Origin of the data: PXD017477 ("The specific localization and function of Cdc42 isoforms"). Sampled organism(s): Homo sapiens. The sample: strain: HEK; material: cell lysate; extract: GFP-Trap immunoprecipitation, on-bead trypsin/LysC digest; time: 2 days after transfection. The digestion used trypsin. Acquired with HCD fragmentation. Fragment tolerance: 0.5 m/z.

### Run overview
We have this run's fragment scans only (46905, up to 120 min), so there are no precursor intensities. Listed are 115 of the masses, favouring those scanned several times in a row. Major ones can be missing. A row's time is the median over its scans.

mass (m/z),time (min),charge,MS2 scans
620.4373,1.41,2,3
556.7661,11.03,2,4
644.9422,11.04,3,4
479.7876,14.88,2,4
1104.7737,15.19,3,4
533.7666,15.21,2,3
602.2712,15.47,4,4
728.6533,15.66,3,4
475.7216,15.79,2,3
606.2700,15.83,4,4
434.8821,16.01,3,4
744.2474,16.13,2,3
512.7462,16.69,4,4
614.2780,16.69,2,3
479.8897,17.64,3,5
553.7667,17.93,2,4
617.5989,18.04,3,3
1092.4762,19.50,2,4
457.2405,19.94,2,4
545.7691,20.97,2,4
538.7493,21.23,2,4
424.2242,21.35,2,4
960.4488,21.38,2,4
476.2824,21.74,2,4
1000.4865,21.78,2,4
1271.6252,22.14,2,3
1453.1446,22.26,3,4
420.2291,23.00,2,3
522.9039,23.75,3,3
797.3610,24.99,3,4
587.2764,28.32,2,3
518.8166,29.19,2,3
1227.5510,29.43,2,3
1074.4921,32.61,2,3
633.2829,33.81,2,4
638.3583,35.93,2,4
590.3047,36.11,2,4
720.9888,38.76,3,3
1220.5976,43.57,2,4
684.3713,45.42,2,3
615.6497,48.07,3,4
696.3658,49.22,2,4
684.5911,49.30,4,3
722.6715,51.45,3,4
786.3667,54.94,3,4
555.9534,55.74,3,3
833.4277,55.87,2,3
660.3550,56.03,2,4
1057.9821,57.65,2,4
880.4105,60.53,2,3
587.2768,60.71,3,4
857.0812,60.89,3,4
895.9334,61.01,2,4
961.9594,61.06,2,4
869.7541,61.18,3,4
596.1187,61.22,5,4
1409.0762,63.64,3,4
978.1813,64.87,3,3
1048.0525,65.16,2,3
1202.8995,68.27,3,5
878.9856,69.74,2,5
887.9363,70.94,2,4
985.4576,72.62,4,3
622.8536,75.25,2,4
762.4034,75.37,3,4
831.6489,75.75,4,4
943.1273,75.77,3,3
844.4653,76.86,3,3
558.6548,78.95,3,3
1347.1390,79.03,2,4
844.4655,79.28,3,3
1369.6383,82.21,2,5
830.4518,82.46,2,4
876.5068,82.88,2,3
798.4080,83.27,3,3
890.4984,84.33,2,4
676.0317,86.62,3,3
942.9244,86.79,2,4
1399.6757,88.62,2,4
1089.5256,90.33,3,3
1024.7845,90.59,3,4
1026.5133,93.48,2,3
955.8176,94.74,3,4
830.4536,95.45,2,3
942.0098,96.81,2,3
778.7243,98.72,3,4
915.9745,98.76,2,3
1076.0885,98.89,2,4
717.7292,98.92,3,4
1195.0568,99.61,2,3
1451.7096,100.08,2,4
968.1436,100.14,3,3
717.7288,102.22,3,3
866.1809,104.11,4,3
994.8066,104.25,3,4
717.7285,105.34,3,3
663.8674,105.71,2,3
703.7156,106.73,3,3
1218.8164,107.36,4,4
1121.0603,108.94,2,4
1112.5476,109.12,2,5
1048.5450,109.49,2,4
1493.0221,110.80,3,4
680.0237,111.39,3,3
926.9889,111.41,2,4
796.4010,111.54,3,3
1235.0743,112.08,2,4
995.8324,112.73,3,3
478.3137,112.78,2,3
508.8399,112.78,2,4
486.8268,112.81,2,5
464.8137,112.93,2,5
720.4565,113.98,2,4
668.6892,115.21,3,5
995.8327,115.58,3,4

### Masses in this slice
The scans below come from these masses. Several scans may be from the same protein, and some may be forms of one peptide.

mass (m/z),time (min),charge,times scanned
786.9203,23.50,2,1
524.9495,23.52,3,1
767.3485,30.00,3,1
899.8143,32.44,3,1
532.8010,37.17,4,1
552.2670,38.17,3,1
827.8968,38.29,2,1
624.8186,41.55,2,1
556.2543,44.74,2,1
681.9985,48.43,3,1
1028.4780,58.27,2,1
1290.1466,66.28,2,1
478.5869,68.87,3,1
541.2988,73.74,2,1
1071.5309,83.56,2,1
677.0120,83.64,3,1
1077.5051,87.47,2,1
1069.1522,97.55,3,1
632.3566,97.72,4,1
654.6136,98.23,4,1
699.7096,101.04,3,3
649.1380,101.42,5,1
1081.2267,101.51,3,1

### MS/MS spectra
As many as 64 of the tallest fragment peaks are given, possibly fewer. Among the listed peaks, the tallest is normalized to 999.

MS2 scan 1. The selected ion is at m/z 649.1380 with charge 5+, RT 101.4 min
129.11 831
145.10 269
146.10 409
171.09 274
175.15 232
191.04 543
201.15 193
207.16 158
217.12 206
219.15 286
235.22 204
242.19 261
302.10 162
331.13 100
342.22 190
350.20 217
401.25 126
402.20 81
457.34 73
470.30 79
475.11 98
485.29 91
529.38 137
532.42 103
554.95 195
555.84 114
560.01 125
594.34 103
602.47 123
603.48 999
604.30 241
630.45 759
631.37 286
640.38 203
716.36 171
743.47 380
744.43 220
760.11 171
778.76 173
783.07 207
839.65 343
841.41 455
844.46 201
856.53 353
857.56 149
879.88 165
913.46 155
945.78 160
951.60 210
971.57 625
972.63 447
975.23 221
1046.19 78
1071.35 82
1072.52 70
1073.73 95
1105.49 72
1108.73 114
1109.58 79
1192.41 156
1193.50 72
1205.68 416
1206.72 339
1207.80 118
Explained peaks: {"y1": 175.15, "y3": 401.25, "y4": 529.38, "y5": 630.45, "y6": 743.47, "y7": 856.53, "y8": 971.57, "y9": 1108.73, "y9++": 554.95, "y10": 1205.68, "y10++": 603.48, "y16+++": 640.38, "y21+++": 841.41, "y23+++": 913.46, "b2": 219.15, "b3-H2O": 302.10, "a2": 191.04, "y3++ or b2-H2O": 201.15, "y14+++ or b15+++": 560.01, "b14++ or y13++": 783.07, "y14++ or b15++": 839.65, "y5 isotope": 631.37, "y6 isotope": 744.43, "y7 isotope": 857.56, "y8 isotope": 972.63, "y9 isotope": 1109.58, "y10 isotope": 1206.72}
Proposed peptide: MSTANTDPFKDDLKIDLMPHDLITQLLR
Reliability: 99%

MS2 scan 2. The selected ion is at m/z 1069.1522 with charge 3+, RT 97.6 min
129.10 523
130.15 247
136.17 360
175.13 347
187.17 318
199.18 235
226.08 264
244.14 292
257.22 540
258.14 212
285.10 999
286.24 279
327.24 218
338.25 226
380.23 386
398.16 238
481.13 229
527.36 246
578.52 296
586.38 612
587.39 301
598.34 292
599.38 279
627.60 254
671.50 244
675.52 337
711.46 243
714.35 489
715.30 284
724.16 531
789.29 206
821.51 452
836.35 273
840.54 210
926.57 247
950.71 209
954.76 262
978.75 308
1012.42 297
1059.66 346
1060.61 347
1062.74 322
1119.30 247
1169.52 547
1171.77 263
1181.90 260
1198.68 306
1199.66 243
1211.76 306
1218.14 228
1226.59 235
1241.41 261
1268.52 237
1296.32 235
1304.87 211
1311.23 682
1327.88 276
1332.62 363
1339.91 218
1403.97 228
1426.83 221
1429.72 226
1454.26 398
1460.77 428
Explained peaks: {"y1": 175.13, "y2": 338.25, "y11++": 586.38, "y22++": 1304.87, "y23++": 1339.91, "b2": 285.10, "b3": 398.16, "b4": 527.36, "b5": 598.34, "b6": 711.46, "b7": 840.54, "b3-H2O": 380.23, "a2": 257.22, "a8": 926.57, "b17-H2O++ or y18-H2O++": 1060.61, "imm(Y)": 136.17}
Proposed peptide: HFLEAIENNKYGWFWVCPGGGDICMYR
Reliability: 90%

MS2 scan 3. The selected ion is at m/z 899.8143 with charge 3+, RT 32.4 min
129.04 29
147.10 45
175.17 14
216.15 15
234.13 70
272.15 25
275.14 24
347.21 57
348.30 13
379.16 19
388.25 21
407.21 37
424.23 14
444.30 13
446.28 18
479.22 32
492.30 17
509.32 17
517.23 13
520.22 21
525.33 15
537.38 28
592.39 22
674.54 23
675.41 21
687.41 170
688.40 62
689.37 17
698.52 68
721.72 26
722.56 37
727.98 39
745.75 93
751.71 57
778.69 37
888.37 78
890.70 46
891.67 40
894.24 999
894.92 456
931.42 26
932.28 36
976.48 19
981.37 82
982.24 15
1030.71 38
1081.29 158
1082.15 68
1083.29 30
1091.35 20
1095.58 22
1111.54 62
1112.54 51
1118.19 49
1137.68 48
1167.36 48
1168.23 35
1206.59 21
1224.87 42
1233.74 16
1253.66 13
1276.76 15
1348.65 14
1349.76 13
Explained peaks: {"y1": 147.10, "y2": 234.13, "y3": 347.21, "y18++": 931.42, "y19++": 981.37, "y20++": 1030.71, "y20+++": 687.41, "y21++": 1081.29, "y22++": 1137.68, "b4": 424.23, "b5": 537.38, "b21++": 1091.35, "y1-H2O": 129.04, "b4-NH3": 407.21, "b5-NH3": 520.22, "b22-H2O+++ or b22-NH3+++": 745.75, "p-H2O+++": 894.24}
Proposed peptide: QGTHITVVSHSRPVGHCLEAAAVLSK
Reliability: 90%

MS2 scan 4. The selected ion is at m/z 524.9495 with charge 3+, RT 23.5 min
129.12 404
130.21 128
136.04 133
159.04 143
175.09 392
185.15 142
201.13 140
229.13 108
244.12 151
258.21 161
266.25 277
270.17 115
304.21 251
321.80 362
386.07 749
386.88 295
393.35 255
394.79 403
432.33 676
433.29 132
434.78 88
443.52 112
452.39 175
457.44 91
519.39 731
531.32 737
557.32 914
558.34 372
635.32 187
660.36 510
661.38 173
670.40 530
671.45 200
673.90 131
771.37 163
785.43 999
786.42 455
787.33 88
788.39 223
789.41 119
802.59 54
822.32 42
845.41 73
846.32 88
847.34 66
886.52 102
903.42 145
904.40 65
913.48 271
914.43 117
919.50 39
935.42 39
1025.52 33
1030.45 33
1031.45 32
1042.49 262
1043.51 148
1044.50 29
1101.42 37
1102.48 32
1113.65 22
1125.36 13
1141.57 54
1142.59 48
Explained peaks: {"y1": 175.09, "y2": 304.21, "y3": 432.33, "y4": 531.32, "y4++": 266.25, "y5": 660.36, "y6": 788.39, "y6++": 394.79, "y7": 903.42, "y7++": 452.39, "b2": 270.17, "b5": 557.32, "b6": 670.40, "b7": 785.43, "b7++": 393.35, "b8": 913.48, "b8++": 457.44, "b9": 1042.49, "b10": 1141.57, "b11++": 635.32, "y6-NH3": 771.37, "b9-NH3": 1025.52, "y3 isotope": 433.29, "b5 isotope": 558.34, "y5 isotope": 661.38, "b6 isotope": 671.45, "b7 isotope": 786.42, "y6 isotope": 789.41, "y7 isotope": 904.40, "b8 isotope": 914.43, "b9 isotope": 1043.51, "b10 isotope": 1142.59}
Proposed peptide: LRATDLDQEVKER
Reliability: 99%

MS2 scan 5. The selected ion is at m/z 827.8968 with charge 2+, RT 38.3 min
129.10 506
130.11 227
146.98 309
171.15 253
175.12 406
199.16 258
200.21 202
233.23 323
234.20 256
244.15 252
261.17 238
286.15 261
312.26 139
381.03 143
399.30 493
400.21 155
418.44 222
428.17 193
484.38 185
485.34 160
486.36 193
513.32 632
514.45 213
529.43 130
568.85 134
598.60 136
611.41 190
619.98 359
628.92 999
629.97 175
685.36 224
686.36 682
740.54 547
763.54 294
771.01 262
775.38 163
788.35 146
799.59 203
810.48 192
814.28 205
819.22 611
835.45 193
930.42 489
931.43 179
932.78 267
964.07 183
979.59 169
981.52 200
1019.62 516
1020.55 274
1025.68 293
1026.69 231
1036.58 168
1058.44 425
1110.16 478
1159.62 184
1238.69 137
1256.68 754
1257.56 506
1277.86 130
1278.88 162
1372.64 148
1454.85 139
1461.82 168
Explained peaks: {"y1": 175.12, "y2": 312.26, "y4": 484.38, "y6": 686.36, "y8": 930.42, "y9": 1058.44, "y10": 1159.62, "y11": 1256.68, "y11++": 628.92, "b2": 171.15, "b4": 399.30, "y11-H2O++": 619.98, "p-H2O++": 819.22, "b4 isotope": 400.21, "y8 isotope": 931.43, "y11 isotope": 1257.56}
Proposed peptide: LGLDPTQEDCVATHR
Reliability: 90%

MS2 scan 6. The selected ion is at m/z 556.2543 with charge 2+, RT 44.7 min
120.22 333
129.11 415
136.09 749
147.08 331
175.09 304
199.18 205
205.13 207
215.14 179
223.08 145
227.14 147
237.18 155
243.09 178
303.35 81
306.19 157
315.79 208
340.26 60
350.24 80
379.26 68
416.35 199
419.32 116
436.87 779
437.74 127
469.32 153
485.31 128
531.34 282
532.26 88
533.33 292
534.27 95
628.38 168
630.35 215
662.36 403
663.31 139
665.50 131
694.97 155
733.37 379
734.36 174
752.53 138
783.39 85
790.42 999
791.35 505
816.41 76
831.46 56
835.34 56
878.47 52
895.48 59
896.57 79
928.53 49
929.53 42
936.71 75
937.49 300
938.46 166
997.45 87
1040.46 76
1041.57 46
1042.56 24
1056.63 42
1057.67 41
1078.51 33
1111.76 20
Explained peaks: {"y2": 306.19, "y3": 419.32, "y4": 533.33, "y5": 662.36, "y6": 733.37, "y7": 790.42, "y8": 937.49, "y8++": 469.32, "y9": 1040.46, "b4": 379.26, "a2": 147.08, "b2 or y1": 175.09, "imm(F)": 120.22, "y4 isotope": 534.27, "y5 isotope": 663.31, "y6 isotope": 734.36, "y7 isotope": 791.35, "y8 isotope": 938.46, "y9 isotope": 1041.57}
Proposed peptide: ACFGAENLMR
Reliability: 90%

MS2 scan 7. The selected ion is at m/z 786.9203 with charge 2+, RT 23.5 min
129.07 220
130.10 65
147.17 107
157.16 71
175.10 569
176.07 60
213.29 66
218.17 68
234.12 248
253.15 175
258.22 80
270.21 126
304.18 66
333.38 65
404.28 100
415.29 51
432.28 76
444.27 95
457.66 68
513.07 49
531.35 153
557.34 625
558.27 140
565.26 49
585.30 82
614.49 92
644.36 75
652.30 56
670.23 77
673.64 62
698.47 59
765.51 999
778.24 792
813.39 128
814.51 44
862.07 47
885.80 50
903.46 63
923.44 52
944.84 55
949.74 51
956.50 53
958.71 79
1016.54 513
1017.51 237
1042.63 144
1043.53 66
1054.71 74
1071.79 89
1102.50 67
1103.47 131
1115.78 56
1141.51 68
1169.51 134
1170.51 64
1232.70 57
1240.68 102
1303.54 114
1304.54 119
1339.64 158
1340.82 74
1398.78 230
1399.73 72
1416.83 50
The same neutral mass as scan 4, in a different charge state and at about the same time. Shared peaks include scan 4's b5, b9, b10, y1, y2, y3, y4 and y7.
Explained peaks: {"y1": 175.10, "y2": 304.18, "y3": 432.28, "y4": 531.35, "y7": 903.46, "y8": 1016.54, "y10": 1232.70, "y11": 1303.54, "b2": 270.21, "b5": 557.34, "b9": 1042.63, "b10": 1141.51, "b12": 1398.78, "y1-H2O": 157.16, "y3-NH3": 415.29, "b2-NH3": 253.15, "p-H2O++": 778.24, "b5 isotope": 558.27, "y8 isotope": 1017.51, "b9 isotope": 1043.53, "b12 isotope": 1399.73}
Proposed peptide: LRATDLDQEVKER
Reliability: 99%

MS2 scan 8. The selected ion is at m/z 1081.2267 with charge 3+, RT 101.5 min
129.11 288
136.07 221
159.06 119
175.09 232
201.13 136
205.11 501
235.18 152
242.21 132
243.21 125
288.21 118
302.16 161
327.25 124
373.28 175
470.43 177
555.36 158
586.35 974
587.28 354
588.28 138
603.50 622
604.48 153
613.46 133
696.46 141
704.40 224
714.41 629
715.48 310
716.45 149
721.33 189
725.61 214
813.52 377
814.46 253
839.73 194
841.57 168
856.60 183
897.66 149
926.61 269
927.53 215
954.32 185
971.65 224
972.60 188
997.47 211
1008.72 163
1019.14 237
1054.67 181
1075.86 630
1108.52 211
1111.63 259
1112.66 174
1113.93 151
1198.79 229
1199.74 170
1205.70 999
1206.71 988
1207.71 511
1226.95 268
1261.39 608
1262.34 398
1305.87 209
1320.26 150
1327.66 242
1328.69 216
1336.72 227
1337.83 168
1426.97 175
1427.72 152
The same neutral mass as scan 1, in a different charge state and at about the same time. Shared peaks include scan 1's y1, y7, y8, y9, y10 and y10++.
Explained peaks: {"y1": 175.09, "y2": 288.21, "y7": 856.60, "y8": 971.65, "y9": 1108.52, "y10": 1205.70, "y10++": 603.50, "y11": 1336.72, "y21++": 1261.39, "b7": 721.33, "b18++": 1019.14, "b3-H2O": 302.16, "b2-H2O or y3++": 201.13, "y14++ or b15++": 839.73, "y26+++ or y17-H2O++": 1008.72, "y11 isotope": 1337.83}
Proposed peptide: MSTANTDPFKDDLKIDLMPHDLITQLLR
Reliability: 90%

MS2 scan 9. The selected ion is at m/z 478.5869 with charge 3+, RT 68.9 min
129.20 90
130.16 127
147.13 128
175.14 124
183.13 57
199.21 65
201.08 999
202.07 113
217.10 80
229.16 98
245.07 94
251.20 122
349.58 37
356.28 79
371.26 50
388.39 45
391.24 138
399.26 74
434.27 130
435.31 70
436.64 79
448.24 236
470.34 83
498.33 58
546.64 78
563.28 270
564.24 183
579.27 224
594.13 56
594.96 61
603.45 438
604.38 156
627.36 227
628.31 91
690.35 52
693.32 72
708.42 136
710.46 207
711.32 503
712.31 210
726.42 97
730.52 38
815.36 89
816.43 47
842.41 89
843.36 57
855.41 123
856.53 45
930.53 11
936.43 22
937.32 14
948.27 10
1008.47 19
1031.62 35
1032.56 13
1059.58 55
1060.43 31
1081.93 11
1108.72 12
Explained peaks: {"y1": 147.13, "y3": 391.24, "y4": 448.24, "y5": 579.27, "y8": 936.43, "y9++": 546.64, "y10++": 603.45, "b2": 229.16, "b4": 498.33, "b5": 627.36, "b6": 726.42, "b7": 855.41, "y1-H2O": 129.20, "y1-NH3": 130.16, "y6-H2O": 690.35, "a2": 201.08, "a4": 470.34, "y6 or b6-H2O": 708.42, "b5 isotope": 628.31, "b7 isotope": 856.53, "y8 isotope": 937.32}
Proposed peptide: DLIREVEMGPFK
Reliability: 99%

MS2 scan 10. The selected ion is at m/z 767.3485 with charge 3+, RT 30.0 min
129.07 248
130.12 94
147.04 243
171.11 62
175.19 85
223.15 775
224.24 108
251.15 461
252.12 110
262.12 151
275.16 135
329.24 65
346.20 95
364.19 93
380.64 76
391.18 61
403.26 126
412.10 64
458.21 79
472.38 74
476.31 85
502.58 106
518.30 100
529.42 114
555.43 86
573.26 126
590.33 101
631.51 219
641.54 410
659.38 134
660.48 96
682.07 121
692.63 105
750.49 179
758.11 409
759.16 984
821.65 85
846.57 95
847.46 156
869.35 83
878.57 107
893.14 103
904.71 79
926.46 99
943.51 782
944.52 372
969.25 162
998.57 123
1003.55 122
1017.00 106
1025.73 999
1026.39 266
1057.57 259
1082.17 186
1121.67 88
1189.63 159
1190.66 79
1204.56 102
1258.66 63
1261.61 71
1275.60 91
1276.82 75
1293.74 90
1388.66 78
Explained peaks: {"y1": 175.19, "y3": 391.18, "y5": 659.38, "y8": 1003.55, "y8++": 502.58, "y10": 1189.63, "y16++": 904.71, "y17++": 969.25, "y18++": 1025.73, "y19++": 1082.17, "b2": 251.15, "b3": 364.19, "b8": 869.35, "b9": 998.57, "b15++": 821.65, "b5-H2O": 590.33, "a2": 223.15, "y2 or y4++": 262.12, "y10 isotope": 1190.66}
Proposed peptide: HILEDSCAELGESKEHMESR
Reliability: 90%

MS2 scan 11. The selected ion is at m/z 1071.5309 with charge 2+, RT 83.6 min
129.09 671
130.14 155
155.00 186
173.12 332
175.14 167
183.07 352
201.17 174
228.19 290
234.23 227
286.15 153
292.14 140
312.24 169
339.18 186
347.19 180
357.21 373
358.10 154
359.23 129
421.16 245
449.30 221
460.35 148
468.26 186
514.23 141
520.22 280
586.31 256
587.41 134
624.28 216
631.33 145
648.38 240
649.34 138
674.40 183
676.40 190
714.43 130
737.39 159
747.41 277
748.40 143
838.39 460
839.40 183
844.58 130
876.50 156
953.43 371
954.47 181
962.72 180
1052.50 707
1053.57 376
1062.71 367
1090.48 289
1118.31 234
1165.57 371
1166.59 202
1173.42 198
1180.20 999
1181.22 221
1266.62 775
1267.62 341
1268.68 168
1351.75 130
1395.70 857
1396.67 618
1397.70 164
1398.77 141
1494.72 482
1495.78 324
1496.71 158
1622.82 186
Explained peaks: {"y1": 175.14, "y5": 624.28, "y6": 737.39, "y7": 838.39, "y8": 953.43, "y9": 1052.50, "y10": 1165.57, "y11": 1266.62, "y12": 1395.70, "y13": 1494.72, "y14": 1622.82, "b2": 228.19, "b3": 357.21, "b4": 520.22, "b5": 648.38, "b6": 747.41, "b7": 876.50, "b9": 1090.48, "b3-H2O": 339.18, "b5-NH3": 631.33, "p-H2O++": 1062.71, "b6 isotope": 748.40, "y7 isotope": 839.40, "y8 isotope": 954.47, "y9 isotope": 1053.57, "y10 isotope": 1166.59, "y11 isotope": 1267.62, "y12 isotope": 1396.67, "y13 isotope": 1495.78}
Proposed peptide: VKEYQVETIVDTLCTNMR
Reliability: 90%

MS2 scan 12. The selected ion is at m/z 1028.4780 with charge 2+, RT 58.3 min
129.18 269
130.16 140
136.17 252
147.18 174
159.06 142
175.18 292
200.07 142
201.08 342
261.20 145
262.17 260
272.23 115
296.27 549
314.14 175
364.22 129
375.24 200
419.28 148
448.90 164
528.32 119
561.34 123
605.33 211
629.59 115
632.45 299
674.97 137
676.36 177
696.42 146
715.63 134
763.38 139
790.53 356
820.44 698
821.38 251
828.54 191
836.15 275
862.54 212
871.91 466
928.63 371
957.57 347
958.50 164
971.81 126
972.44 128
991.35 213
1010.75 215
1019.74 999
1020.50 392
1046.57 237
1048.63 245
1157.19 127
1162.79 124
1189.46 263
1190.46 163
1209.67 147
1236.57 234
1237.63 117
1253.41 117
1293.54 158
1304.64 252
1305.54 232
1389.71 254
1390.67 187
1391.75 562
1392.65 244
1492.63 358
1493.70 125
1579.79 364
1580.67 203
Explained peaks: {"y1": 175.18, "y2": 262.17, "y3": 375.24, "y5": 561.34, "y6": 632.45, "y7": 763.38, "y8": 820.44, "y9": 957.57, "y11": 1189.46, "y12": 1304.64, "y13": 1391.75, "y13++": 696.42, "y14": 1492.63, "y15": 1579.79, "y15++": 790.53, "y16++": 871.91, "y17++": 928.63, "b2": 201.08, "b3": 314.14, "b11": 1236.57, "b12": 1293.54, "b3-H2O": 296.27, "p-H2O++": 1019.74, "imm(Y)": 136.17, "y8 isotope": 821.38, "y9 isotope": 958.50, "y11 isotope": 1190.46, "b11 isotope": 1237.63, "y12 isotope": 1305.54, "y13 isotope": 1392.65, "y14 isotope": 1493.70, "y15 isotope": 1580.67}
Proposed peptide: LSIYSTSDCEHGMASVISR
Reliability: 90%

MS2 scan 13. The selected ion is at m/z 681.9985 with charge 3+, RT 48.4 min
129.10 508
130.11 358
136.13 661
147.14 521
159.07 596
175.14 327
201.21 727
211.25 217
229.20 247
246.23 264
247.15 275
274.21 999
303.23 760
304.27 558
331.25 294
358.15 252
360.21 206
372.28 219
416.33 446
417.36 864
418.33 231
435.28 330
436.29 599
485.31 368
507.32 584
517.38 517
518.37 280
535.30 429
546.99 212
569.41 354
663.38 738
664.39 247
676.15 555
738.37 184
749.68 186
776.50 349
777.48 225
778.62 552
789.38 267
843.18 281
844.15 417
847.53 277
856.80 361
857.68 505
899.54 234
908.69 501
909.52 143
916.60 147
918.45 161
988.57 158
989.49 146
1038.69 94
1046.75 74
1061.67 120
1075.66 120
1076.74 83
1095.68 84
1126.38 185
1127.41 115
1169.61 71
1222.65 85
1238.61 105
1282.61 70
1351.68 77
Explained peaks: {"y1": 175.14, "y2": 274.21, "y7": 789.38, "y10": 1126.38, "y14++": 778.62, "y15++": 844.15, "y16++": 908.69, "b2": 229.20, "b3": 358.15, "b8": 918.45, "y3-NH3": 372.28, "y16-H2O++": 899.54, "b2-H2O": 211.25, "b11-NH3": 1238.61, "a2": 201.21, "p-H2O+++": 676.15, "y10 isotope": 1127.41}
Proposed peptide: EVEMGPFKHTVDDGLDVR
Reliability: 99%

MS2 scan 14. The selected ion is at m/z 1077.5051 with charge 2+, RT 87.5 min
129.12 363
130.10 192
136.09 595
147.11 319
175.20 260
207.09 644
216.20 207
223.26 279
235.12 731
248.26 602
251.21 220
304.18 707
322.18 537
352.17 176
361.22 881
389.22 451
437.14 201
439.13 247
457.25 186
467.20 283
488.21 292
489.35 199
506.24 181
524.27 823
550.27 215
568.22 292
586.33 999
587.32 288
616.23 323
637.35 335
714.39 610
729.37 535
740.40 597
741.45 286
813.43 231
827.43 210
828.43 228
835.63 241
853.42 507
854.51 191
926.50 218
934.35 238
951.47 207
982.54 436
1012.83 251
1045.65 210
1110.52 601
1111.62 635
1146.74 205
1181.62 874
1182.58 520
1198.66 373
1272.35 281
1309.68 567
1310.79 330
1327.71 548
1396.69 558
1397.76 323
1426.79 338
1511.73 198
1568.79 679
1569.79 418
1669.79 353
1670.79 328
Explained peaks: {"y1": 147.11, "y2": 248.26, "y3": 361.22, "y4": 524.27, "y5": 637.35, "y6": 740.40, "y7": 853.42, "y8": 982.54, "y9": 1110.52, "y10": 1181.62, "y11": 1309.68, "y12": 1396.69, "y13": 1511.73, "y14": 1568.79, "y15": 1669.79, "y15++": 835.63, "b2": 235.12, "b3": 322.18, "b5": 586.33, "y1-H2O": 129.12, "y4-H2O": 506.24, "y17-H2O++": 951.47, "b3-H2O": 304.18, "b4-H2O": 467.20, "b5-H2O": 568.22, "b8-H2O": 827.43, "a2": 207.09, "a4": 457.25, "imm(Y)": 136.09, "b5 isotope": 587.32, "y6 isotope": 741.45, "y7 isotope": 854.51, "y10 isotope": 1182.58, "y11 isotope": 1310.79, "y12 isotope": 1397.76, "y14 isotope": 1569.79, "y15 isotope": 1670.79}
Proposed peptide: SFSYTGDSQAQELCLYLTK
Reliability: 90%

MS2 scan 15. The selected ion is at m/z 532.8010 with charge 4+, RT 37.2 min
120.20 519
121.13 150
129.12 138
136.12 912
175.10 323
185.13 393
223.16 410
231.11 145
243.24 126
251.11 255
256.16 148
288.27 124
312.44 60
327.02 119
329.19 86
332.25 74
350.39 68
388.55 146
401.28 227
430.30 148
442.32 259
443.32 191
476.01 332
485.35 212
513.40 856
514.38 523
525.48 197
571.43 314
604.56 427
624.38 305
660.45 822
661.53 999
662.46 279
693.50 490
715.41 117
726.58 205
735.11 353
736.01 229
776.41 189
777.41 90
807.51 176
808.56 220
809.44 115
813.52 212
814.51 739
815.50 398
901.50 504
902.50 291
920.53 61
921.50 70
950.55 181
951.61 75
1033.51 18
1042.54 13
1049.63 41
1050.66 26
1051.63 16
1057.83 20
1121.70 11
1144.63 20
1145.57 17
Explained peaks: {"y1": 175.10, "y5": 571.43, "y6++": 350.39, "y7": 813.52, "y8": 950.55, "y8++": 476.01, "y9": 1049.63, "y9++": 525.48, "y11++": 604.56, "y12++": 661.53, "y13++": 735.11, "y14++": 808.56, "b3": 329.19, "b4": 442.32, "b5": 513.40, "b6": 660.45, "b7": 807.51, "b8": 921.50, "b13++": 715.41, "y2-H2O": 256.16, "a1": 129.12, "a5": 485.35, "imm(F)": 120.20, "y9 isotope": 1050.66}
Proposed peptide: RATLAFFNSAVHNKPSLVR
Reliability: 99%

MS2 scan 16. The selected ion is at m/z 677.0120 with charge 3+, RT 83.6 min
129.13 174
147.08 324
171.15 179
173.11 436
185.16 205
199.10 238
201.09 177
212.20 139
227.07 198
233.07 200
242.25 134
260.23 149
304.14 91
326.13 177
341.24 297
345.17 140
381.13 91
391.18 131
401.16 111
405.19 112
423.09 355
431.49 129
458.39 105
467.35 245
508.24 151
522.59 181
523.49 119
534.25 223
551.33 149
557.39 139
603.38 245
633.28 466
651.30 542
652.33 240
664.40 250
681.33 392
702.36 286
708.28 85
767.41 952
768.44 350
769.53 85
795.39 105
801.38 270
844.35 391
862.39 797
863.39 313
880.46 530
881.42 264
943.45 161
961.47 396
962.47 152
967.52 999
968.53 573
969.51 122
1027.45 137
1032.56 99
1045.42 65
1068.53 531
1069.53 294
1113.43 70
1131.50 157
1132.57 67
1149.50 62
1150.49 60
Explained peaks: {"y1": 147.08, "y2": 260.23, "y3": 423.09, "y3++": 212.20, "y4": 551.33, "y5": 664.40, "y6": 767.41, "y7": 880.46, "y8": 967.52, "y9": 1068.53, "b6": 651.30, "b6++": 326.13, "b8": 862.39, "b9": 961.47, "b11": 1149.50, "y1-H2O": 129.13, "y2-H2O": 242.25, "b6-H2O": 633.28, "b8-H2O": 844.35, "b9-H2O": 943.45, "b10-NH3": 1045.42, "b11-H2O": 1131.50, "a2": 233.07, "b5-H2O or y4-NH3": 534.25, "b6 isotope": 652.33, "y6 isotope": 768.44, "b8 isotope": 863.39, "y7 isotope": 881.42, "b9 isotope": 962.47, "y8 isotope": 968.53, "y9 isotope": 1069.53, "b11-H2O isotope": 1132.57}
Proposed peptide: EMGPHVPNVTSLCLQYIK
Reliability: 90%

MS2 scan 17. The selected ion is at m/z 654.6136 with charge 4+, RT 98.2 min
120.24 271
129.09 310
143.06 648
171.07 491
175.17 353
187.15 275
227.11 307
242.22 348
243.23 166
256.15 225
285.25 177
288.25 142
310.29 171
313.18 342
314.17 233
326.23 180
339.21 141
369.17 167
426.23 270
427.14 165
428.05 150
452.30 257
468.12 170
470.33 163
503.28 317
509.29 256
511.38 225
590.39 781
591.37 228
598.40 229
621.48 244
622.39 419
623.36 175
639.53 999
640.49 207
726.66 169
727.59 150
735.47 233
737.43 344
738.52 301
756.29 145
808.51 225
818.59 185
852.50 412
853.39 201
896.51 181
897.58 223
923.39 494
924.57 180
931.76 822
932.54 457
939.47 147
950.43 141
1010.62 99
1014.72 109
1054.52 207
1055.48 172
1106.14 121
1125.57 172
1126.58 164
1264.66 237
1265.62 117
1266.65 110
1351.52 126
Explained peaks: {"y1": 175.17, "y2": 288.25, "y4": 503.28, "y5": 590.39, "y6": 737.43, "y6++": 369.17, "y7": 852.50, "y8": 923.39, "y9": 1054.52, "y11": 1264.66, "y15++": 818.59, "y17++": 931.76, "y17+++": 621.48, "b2": 171.07, "b3": 242.22, "b4": 313.18, "b5": 426.23, "b19++": 939.47, "b7-H2O": 622.39, "b8-H2O": 735.47, "a2": 143.06, "a4": 285.25, "a6": 511.38, "imm(F)": 120.24, "y5 isotope": 591.37, "b7-H2O isotope": 623.36, "y7 isotope": 853.39, "y8 isotope": 924.57, "y9 isotope": 1055.48, "y11 isotope": 1265.62}
Proposed peptide: AVAALLTIPEVGKSPIMADFSSQIR via the M+1 peak
Reliability: 99%

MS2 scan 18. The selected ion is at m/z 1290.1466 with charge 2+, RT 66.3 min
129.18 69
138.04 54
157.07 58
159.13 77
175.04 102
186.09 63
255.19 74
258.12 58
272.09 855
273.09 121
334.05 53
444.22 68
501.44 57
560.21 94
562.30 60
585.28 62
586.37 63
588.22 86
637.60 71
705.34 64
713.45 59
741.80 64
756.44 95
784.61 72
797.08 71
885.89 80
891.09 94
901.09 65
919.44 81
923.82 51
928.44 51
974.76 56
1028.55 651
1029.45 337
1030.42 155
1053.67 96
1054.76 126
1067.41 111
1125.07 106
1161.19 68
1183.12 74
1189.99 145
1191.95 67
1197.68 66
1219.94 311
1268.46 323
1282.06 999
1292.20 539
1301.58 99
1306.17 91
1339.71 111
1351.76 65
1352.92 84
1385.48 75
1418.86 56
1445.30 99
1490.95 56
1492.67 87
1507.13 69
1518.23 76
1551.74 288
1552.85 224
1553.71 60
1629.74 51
Explained peaks: {"y1": 175.04, "y2": 272.09, "y5": 585.28, "y9": 1028.55, "b5": 588.22, "b7": 756.44, "b13": 1339.71, "b15": 1551.74, "b20++": 1054.76, "y1-H2O": 157.07, "y2-NH3": 255.19, "b14-H2O": 1418.86, "a1": 129.18, "a2": 258.12, "a5": 560.21, "p-NH3++": 1282.06, "imm(W)": 159.13, "y9 isotope": 1029.45, "b15 isotope": 1552.85}
Proposed peptide: RESNTPAPSTQGLPDSWGIIAEPR
Reliability: 90%

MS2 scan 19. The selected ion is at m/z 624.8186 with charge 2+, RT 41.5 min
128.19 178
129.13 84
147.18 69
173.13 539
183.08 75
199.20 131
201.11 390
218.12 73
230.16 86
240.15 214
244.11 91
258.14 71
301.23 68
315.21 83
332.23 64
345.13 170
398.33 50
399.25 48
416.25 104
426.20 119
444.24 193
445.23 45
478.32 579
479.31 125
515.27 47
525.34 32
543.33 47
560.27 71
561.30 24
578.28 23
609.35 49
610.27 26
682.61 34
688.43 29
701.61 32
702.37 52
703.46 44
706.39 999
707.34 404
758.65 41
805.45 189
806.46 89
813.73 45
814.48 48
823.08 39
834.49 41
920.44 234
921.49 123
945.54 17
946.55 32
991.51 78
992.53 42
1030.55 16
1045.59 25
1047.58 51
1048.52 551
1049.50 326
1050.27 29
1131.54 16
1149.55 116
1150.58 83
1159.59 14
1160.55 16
Explained peaks: {"y1": 147.18, "y2": 218.12, "y4": 478.32, "y5": 609.35, "y6": 706.39, "y7": 805.45, "y8": 920.44, "y9": 991.51, "y10": 1048.52, "y11": 1149.55, "b2": 201.11, "b3": 258.14, "b5": 444.24, "b6": 543.33, "y6-H2O": 688.43, "y10-H2O": 1030.55, "y11-H2O": 1131.54, "b2-H2O": 183.08, "b3-H2O": 240.15, "b5-H2O": 426.20, "b6-H2O": 525.34, "a2": 173.13, "a3": 230.16, "a4": 301.23, "a5": 416.25, "a6": 515.27, "b5 isotope": 445.23, "y4 isotope": 479.31, "y5 isotope": 610.27, "y6 isotope": 707.34, "y7 isotope": 806.46, "y8 isotope": 921.49, "y9 isotope": 992.53, "y10 isotope": 1049.50, "y11 isotope": 1150.58}
Proposed peptide: VTGADVPMPYAK
Reliability: 99%

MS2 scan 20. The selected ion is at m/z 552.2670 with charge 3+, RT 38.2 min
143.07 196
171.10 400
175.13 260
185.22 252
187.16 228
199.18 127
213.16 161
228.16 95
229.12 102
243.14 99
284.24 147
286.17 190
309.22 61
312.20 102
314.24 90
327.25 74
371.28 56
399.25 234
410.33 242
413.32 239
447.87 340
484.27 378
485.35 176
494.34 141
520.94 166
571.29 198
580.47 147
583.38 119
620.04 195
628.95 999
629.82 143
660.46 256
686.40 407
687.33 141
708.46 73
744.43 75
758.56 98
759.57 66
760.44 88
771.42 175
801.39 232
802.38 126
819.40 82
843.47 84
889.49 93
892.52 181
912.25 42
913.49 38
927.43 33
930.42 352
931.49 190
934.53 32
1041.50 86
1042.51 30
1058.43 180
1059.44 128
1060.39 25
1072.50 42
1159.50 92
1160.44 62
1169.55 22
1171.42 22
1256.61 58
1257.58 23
The same neutral mass as scan 5, at another charge and at about the same time. Recurring here: that scan's y1, y2, y4, y8, y9, y10, y11 and y11++.
Explained peaks: {"y1": 175.13, "y2": 312.20, "y3": 413.32, "y4": 484.27, "y5": 583.38, "y7": 801.39, "y8": 930.42, "y9": 1058.43, "y10": 1159.50, "y10++": 580.47, "y11": 1256.61, "y11++": 628.95, "y14++": 771.42, "b2": 171.10, "b3": 284.24, "b4": 399.25, "b10": 1072.50, "b11": 1171.42, "y9-H2O++": 520.94, "y10-H2O++": 571.29, "b7-NH3": 708.46, "a4": 371.28, "a2 or b3++": 143.07, "y6 or y12++": 686.40, "y7 isotope": 802.38, "y8 isotope": 931.49, "y9 isotope": 1059.44, "y10 isotope": 1160.44, "y11 isotope": 1257.58}
Proposed peptide: LGLDPTQEDCVATHR
Reliability: 90%

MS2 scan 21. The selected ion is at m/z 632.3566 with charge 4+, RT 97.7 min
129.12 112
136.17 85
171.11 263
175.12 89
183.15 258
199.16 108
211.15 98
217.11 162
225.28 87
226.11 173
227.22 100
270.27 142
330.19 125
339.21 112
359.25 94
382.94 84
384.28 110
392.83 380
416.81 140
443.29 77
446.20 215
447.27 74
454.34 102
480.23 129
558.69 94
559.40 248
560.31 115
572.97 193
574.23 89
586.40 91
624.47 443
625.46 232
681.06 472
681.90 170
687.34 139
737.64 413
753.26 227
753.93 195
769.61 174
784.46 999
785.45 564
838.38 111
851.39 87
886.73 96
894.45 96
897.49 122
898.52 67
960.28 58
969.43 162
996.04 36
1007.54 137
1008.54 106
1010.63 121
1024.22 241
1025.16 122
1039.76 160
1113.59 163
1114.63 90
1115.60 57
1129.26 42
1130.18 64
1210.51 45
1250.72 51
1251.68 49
Explained peaks: {"y1": 175.12, "y3": 359.25, "y4": 446.20, "y5": 559.40, "y6": 687.34, "y7": 784.46, "y7++": 392.83, "y8": 897.49, "y9": 1010.63, "y10": 1113.59, "y11": 1250.72, "y16++": 886.73, "y17++": 960.28, "y18++": 996.04, "y19++": 1024.22, "y21++": 1129.26, "y21+++": 753.26, "b2": 171.11, "b3": 270.27, "b5": 480.23, "a4": 339.21, "y4 isotope": 447.27, "y5 isotope": 560.31, "y7 isotope": 785.45, "y8 isotope": 898.52, "y10 isotope": 1114.63, "y11 isotope": 1251.68}
Proposed peptide: LGVPLGAFHASLLHCLLPQLSSPR
Reliability: 90%

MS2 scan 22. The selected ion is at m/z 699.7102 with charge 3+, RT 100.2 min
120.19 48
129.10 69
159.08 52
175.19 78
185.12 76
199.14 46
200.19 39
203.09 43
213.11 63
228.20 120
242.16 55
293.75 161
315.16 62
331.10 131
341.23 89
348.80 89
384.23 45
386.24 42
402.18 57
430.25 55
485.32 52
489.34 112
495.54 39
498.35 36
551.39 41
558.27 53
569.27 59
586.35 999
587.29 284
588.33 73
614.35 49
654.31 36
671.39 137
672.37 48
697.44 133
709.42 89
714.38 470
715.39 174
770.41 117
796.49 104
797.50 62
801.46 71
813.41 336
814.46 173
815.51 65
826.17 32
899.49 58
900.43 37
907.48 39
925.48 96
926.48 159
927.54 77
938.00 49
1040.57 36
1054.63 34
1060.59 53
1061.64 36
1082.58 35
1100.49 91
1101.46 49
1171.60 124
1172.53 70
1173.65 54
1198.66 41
Explained peaks: no assignments
Proposed peptide: no confident match

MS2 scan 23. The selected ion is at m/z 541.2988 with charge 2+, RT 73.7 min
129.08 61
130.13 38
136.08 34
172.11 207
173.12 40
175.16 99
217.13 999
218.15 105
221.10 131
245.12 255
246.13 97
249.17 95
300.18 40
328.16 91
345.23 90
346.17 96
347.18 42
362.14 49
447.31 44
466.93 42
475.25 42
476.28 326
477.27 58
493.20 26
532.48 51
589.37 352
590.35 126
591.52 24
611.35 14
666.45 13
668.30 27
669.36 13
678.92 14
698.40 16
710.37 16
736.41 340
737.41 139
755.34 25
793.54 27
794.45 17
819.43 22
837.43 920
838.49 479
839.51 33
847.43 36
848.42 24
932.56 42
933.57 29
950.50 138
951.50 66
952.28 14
Explained peaks: {"y1": 175.16, "y2": 246.13, "y3": 345.23, "y4": 476.28, "y5": 589.37, "y6": 736.41, "y7": 837.43, "y8": 950.50, "b2": 245.12, "b3": 346.17, "b4": 493.20, "b6": 737.41, "y8-H2O": 932.56, "b4-H2O": 475.25, "a2": 217.13, "b3-H2O or y3-NH3": 328.16, "p-H2O++": 532.48, "y4 isotope": 477.27, "y5 isotope": 590.35, "y7 isotope": 838.49, "y8 isotope": 951.50}
Proposed peptide: MLTFIMVAR
Reliability: 99%

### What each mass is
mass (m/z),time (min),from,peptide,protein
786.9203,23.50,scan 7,LRATDLDQEVKER,CAND2
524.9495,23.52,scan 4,LRATDLDQEVKER,CAND2
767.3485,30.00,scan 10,HILEDSCAELGESKEHMESR,SDE2
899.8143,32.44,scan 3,QGTHITVVSHSRPVGHCLEAAAVLSK,PDHB
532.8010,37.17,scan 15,RATLAFFNSAVHNKPSLVR,CAND2
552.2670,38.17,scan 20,LGLDPTQEDCVATHR,HK2
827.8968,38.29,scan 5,LGLDPTQEDCVATHR,HK2
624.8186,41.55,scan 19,VTGADVPMPYAK,PDHB
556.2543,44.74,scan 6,ACFGAENLMR,GNL3L
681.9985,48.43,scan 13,EVEMGPFKHTVDDGLDVR,CAND2
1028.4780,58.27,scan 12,LSIYSTSDCEHGMASVISR,TUBGCP2
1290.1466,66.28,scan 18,RESNTPAPSTQGLPDSWGIIAEPR,IRS4
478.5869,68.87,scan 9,DLIREVEMGPFK,CAND2
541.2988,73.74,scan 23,MLTFIMVAR,CAND2
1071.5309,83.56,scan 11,VKEYQVETIVDTLCTNMR,CAND2
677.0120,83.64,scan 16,EMGPHVPNVTSLCLQYIK,CAND2
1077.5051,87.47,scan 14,SFSYTGDSQAQELCLYLTK,TUBGCP2
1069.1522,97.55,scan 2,HFLEAIENNKYGWFWVCPGGGDICMYR,ZC3H15
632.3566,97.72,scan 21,LGVPLGAFHASLLHCLLPQLSSPR,CAND2
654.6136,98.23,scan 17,AVAALLTIPEVGKSPIMADFSSQIR via the M+1 peak,CAND2
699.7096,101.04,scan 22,unknown,-
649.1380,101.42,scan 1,MSTANTDPFKDDLKIDLMPHDLITQLLR,TUBGCP2
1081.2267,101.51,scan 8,MSTANTDPFKDDLKIDLMPHDLITQLLR,TUBGCP2

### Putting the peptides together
- Scans 1, 8, 12 and 14: 3 peptides of Gamma-tubulin complex component 2 (TUBGCP2, Q9BSJ2). These scans cover residues 363-381, 561-588 and 840-858 of its 902 residues.
- Scans 3 and 19: 2 peptides of Pyruvate dehydrogenase E1 component subunit beta, mitochondrial (PDHB, P11177). These scans cover residues 233-258 and 325-336 of its 359 residues.
- Scans 4, 7, 9, 11, 13, 15, 16, 17, 21 and 23: 9 peptides of Cullin-associated NEDD8-dissociated protein 2 (CAND2, O75155). These scans cover residues 79-96, 165-188, 292-309, 578-590, 1029-1047, 1066-1087, 1126-1134 and 1184-1208 of its 1236 residues.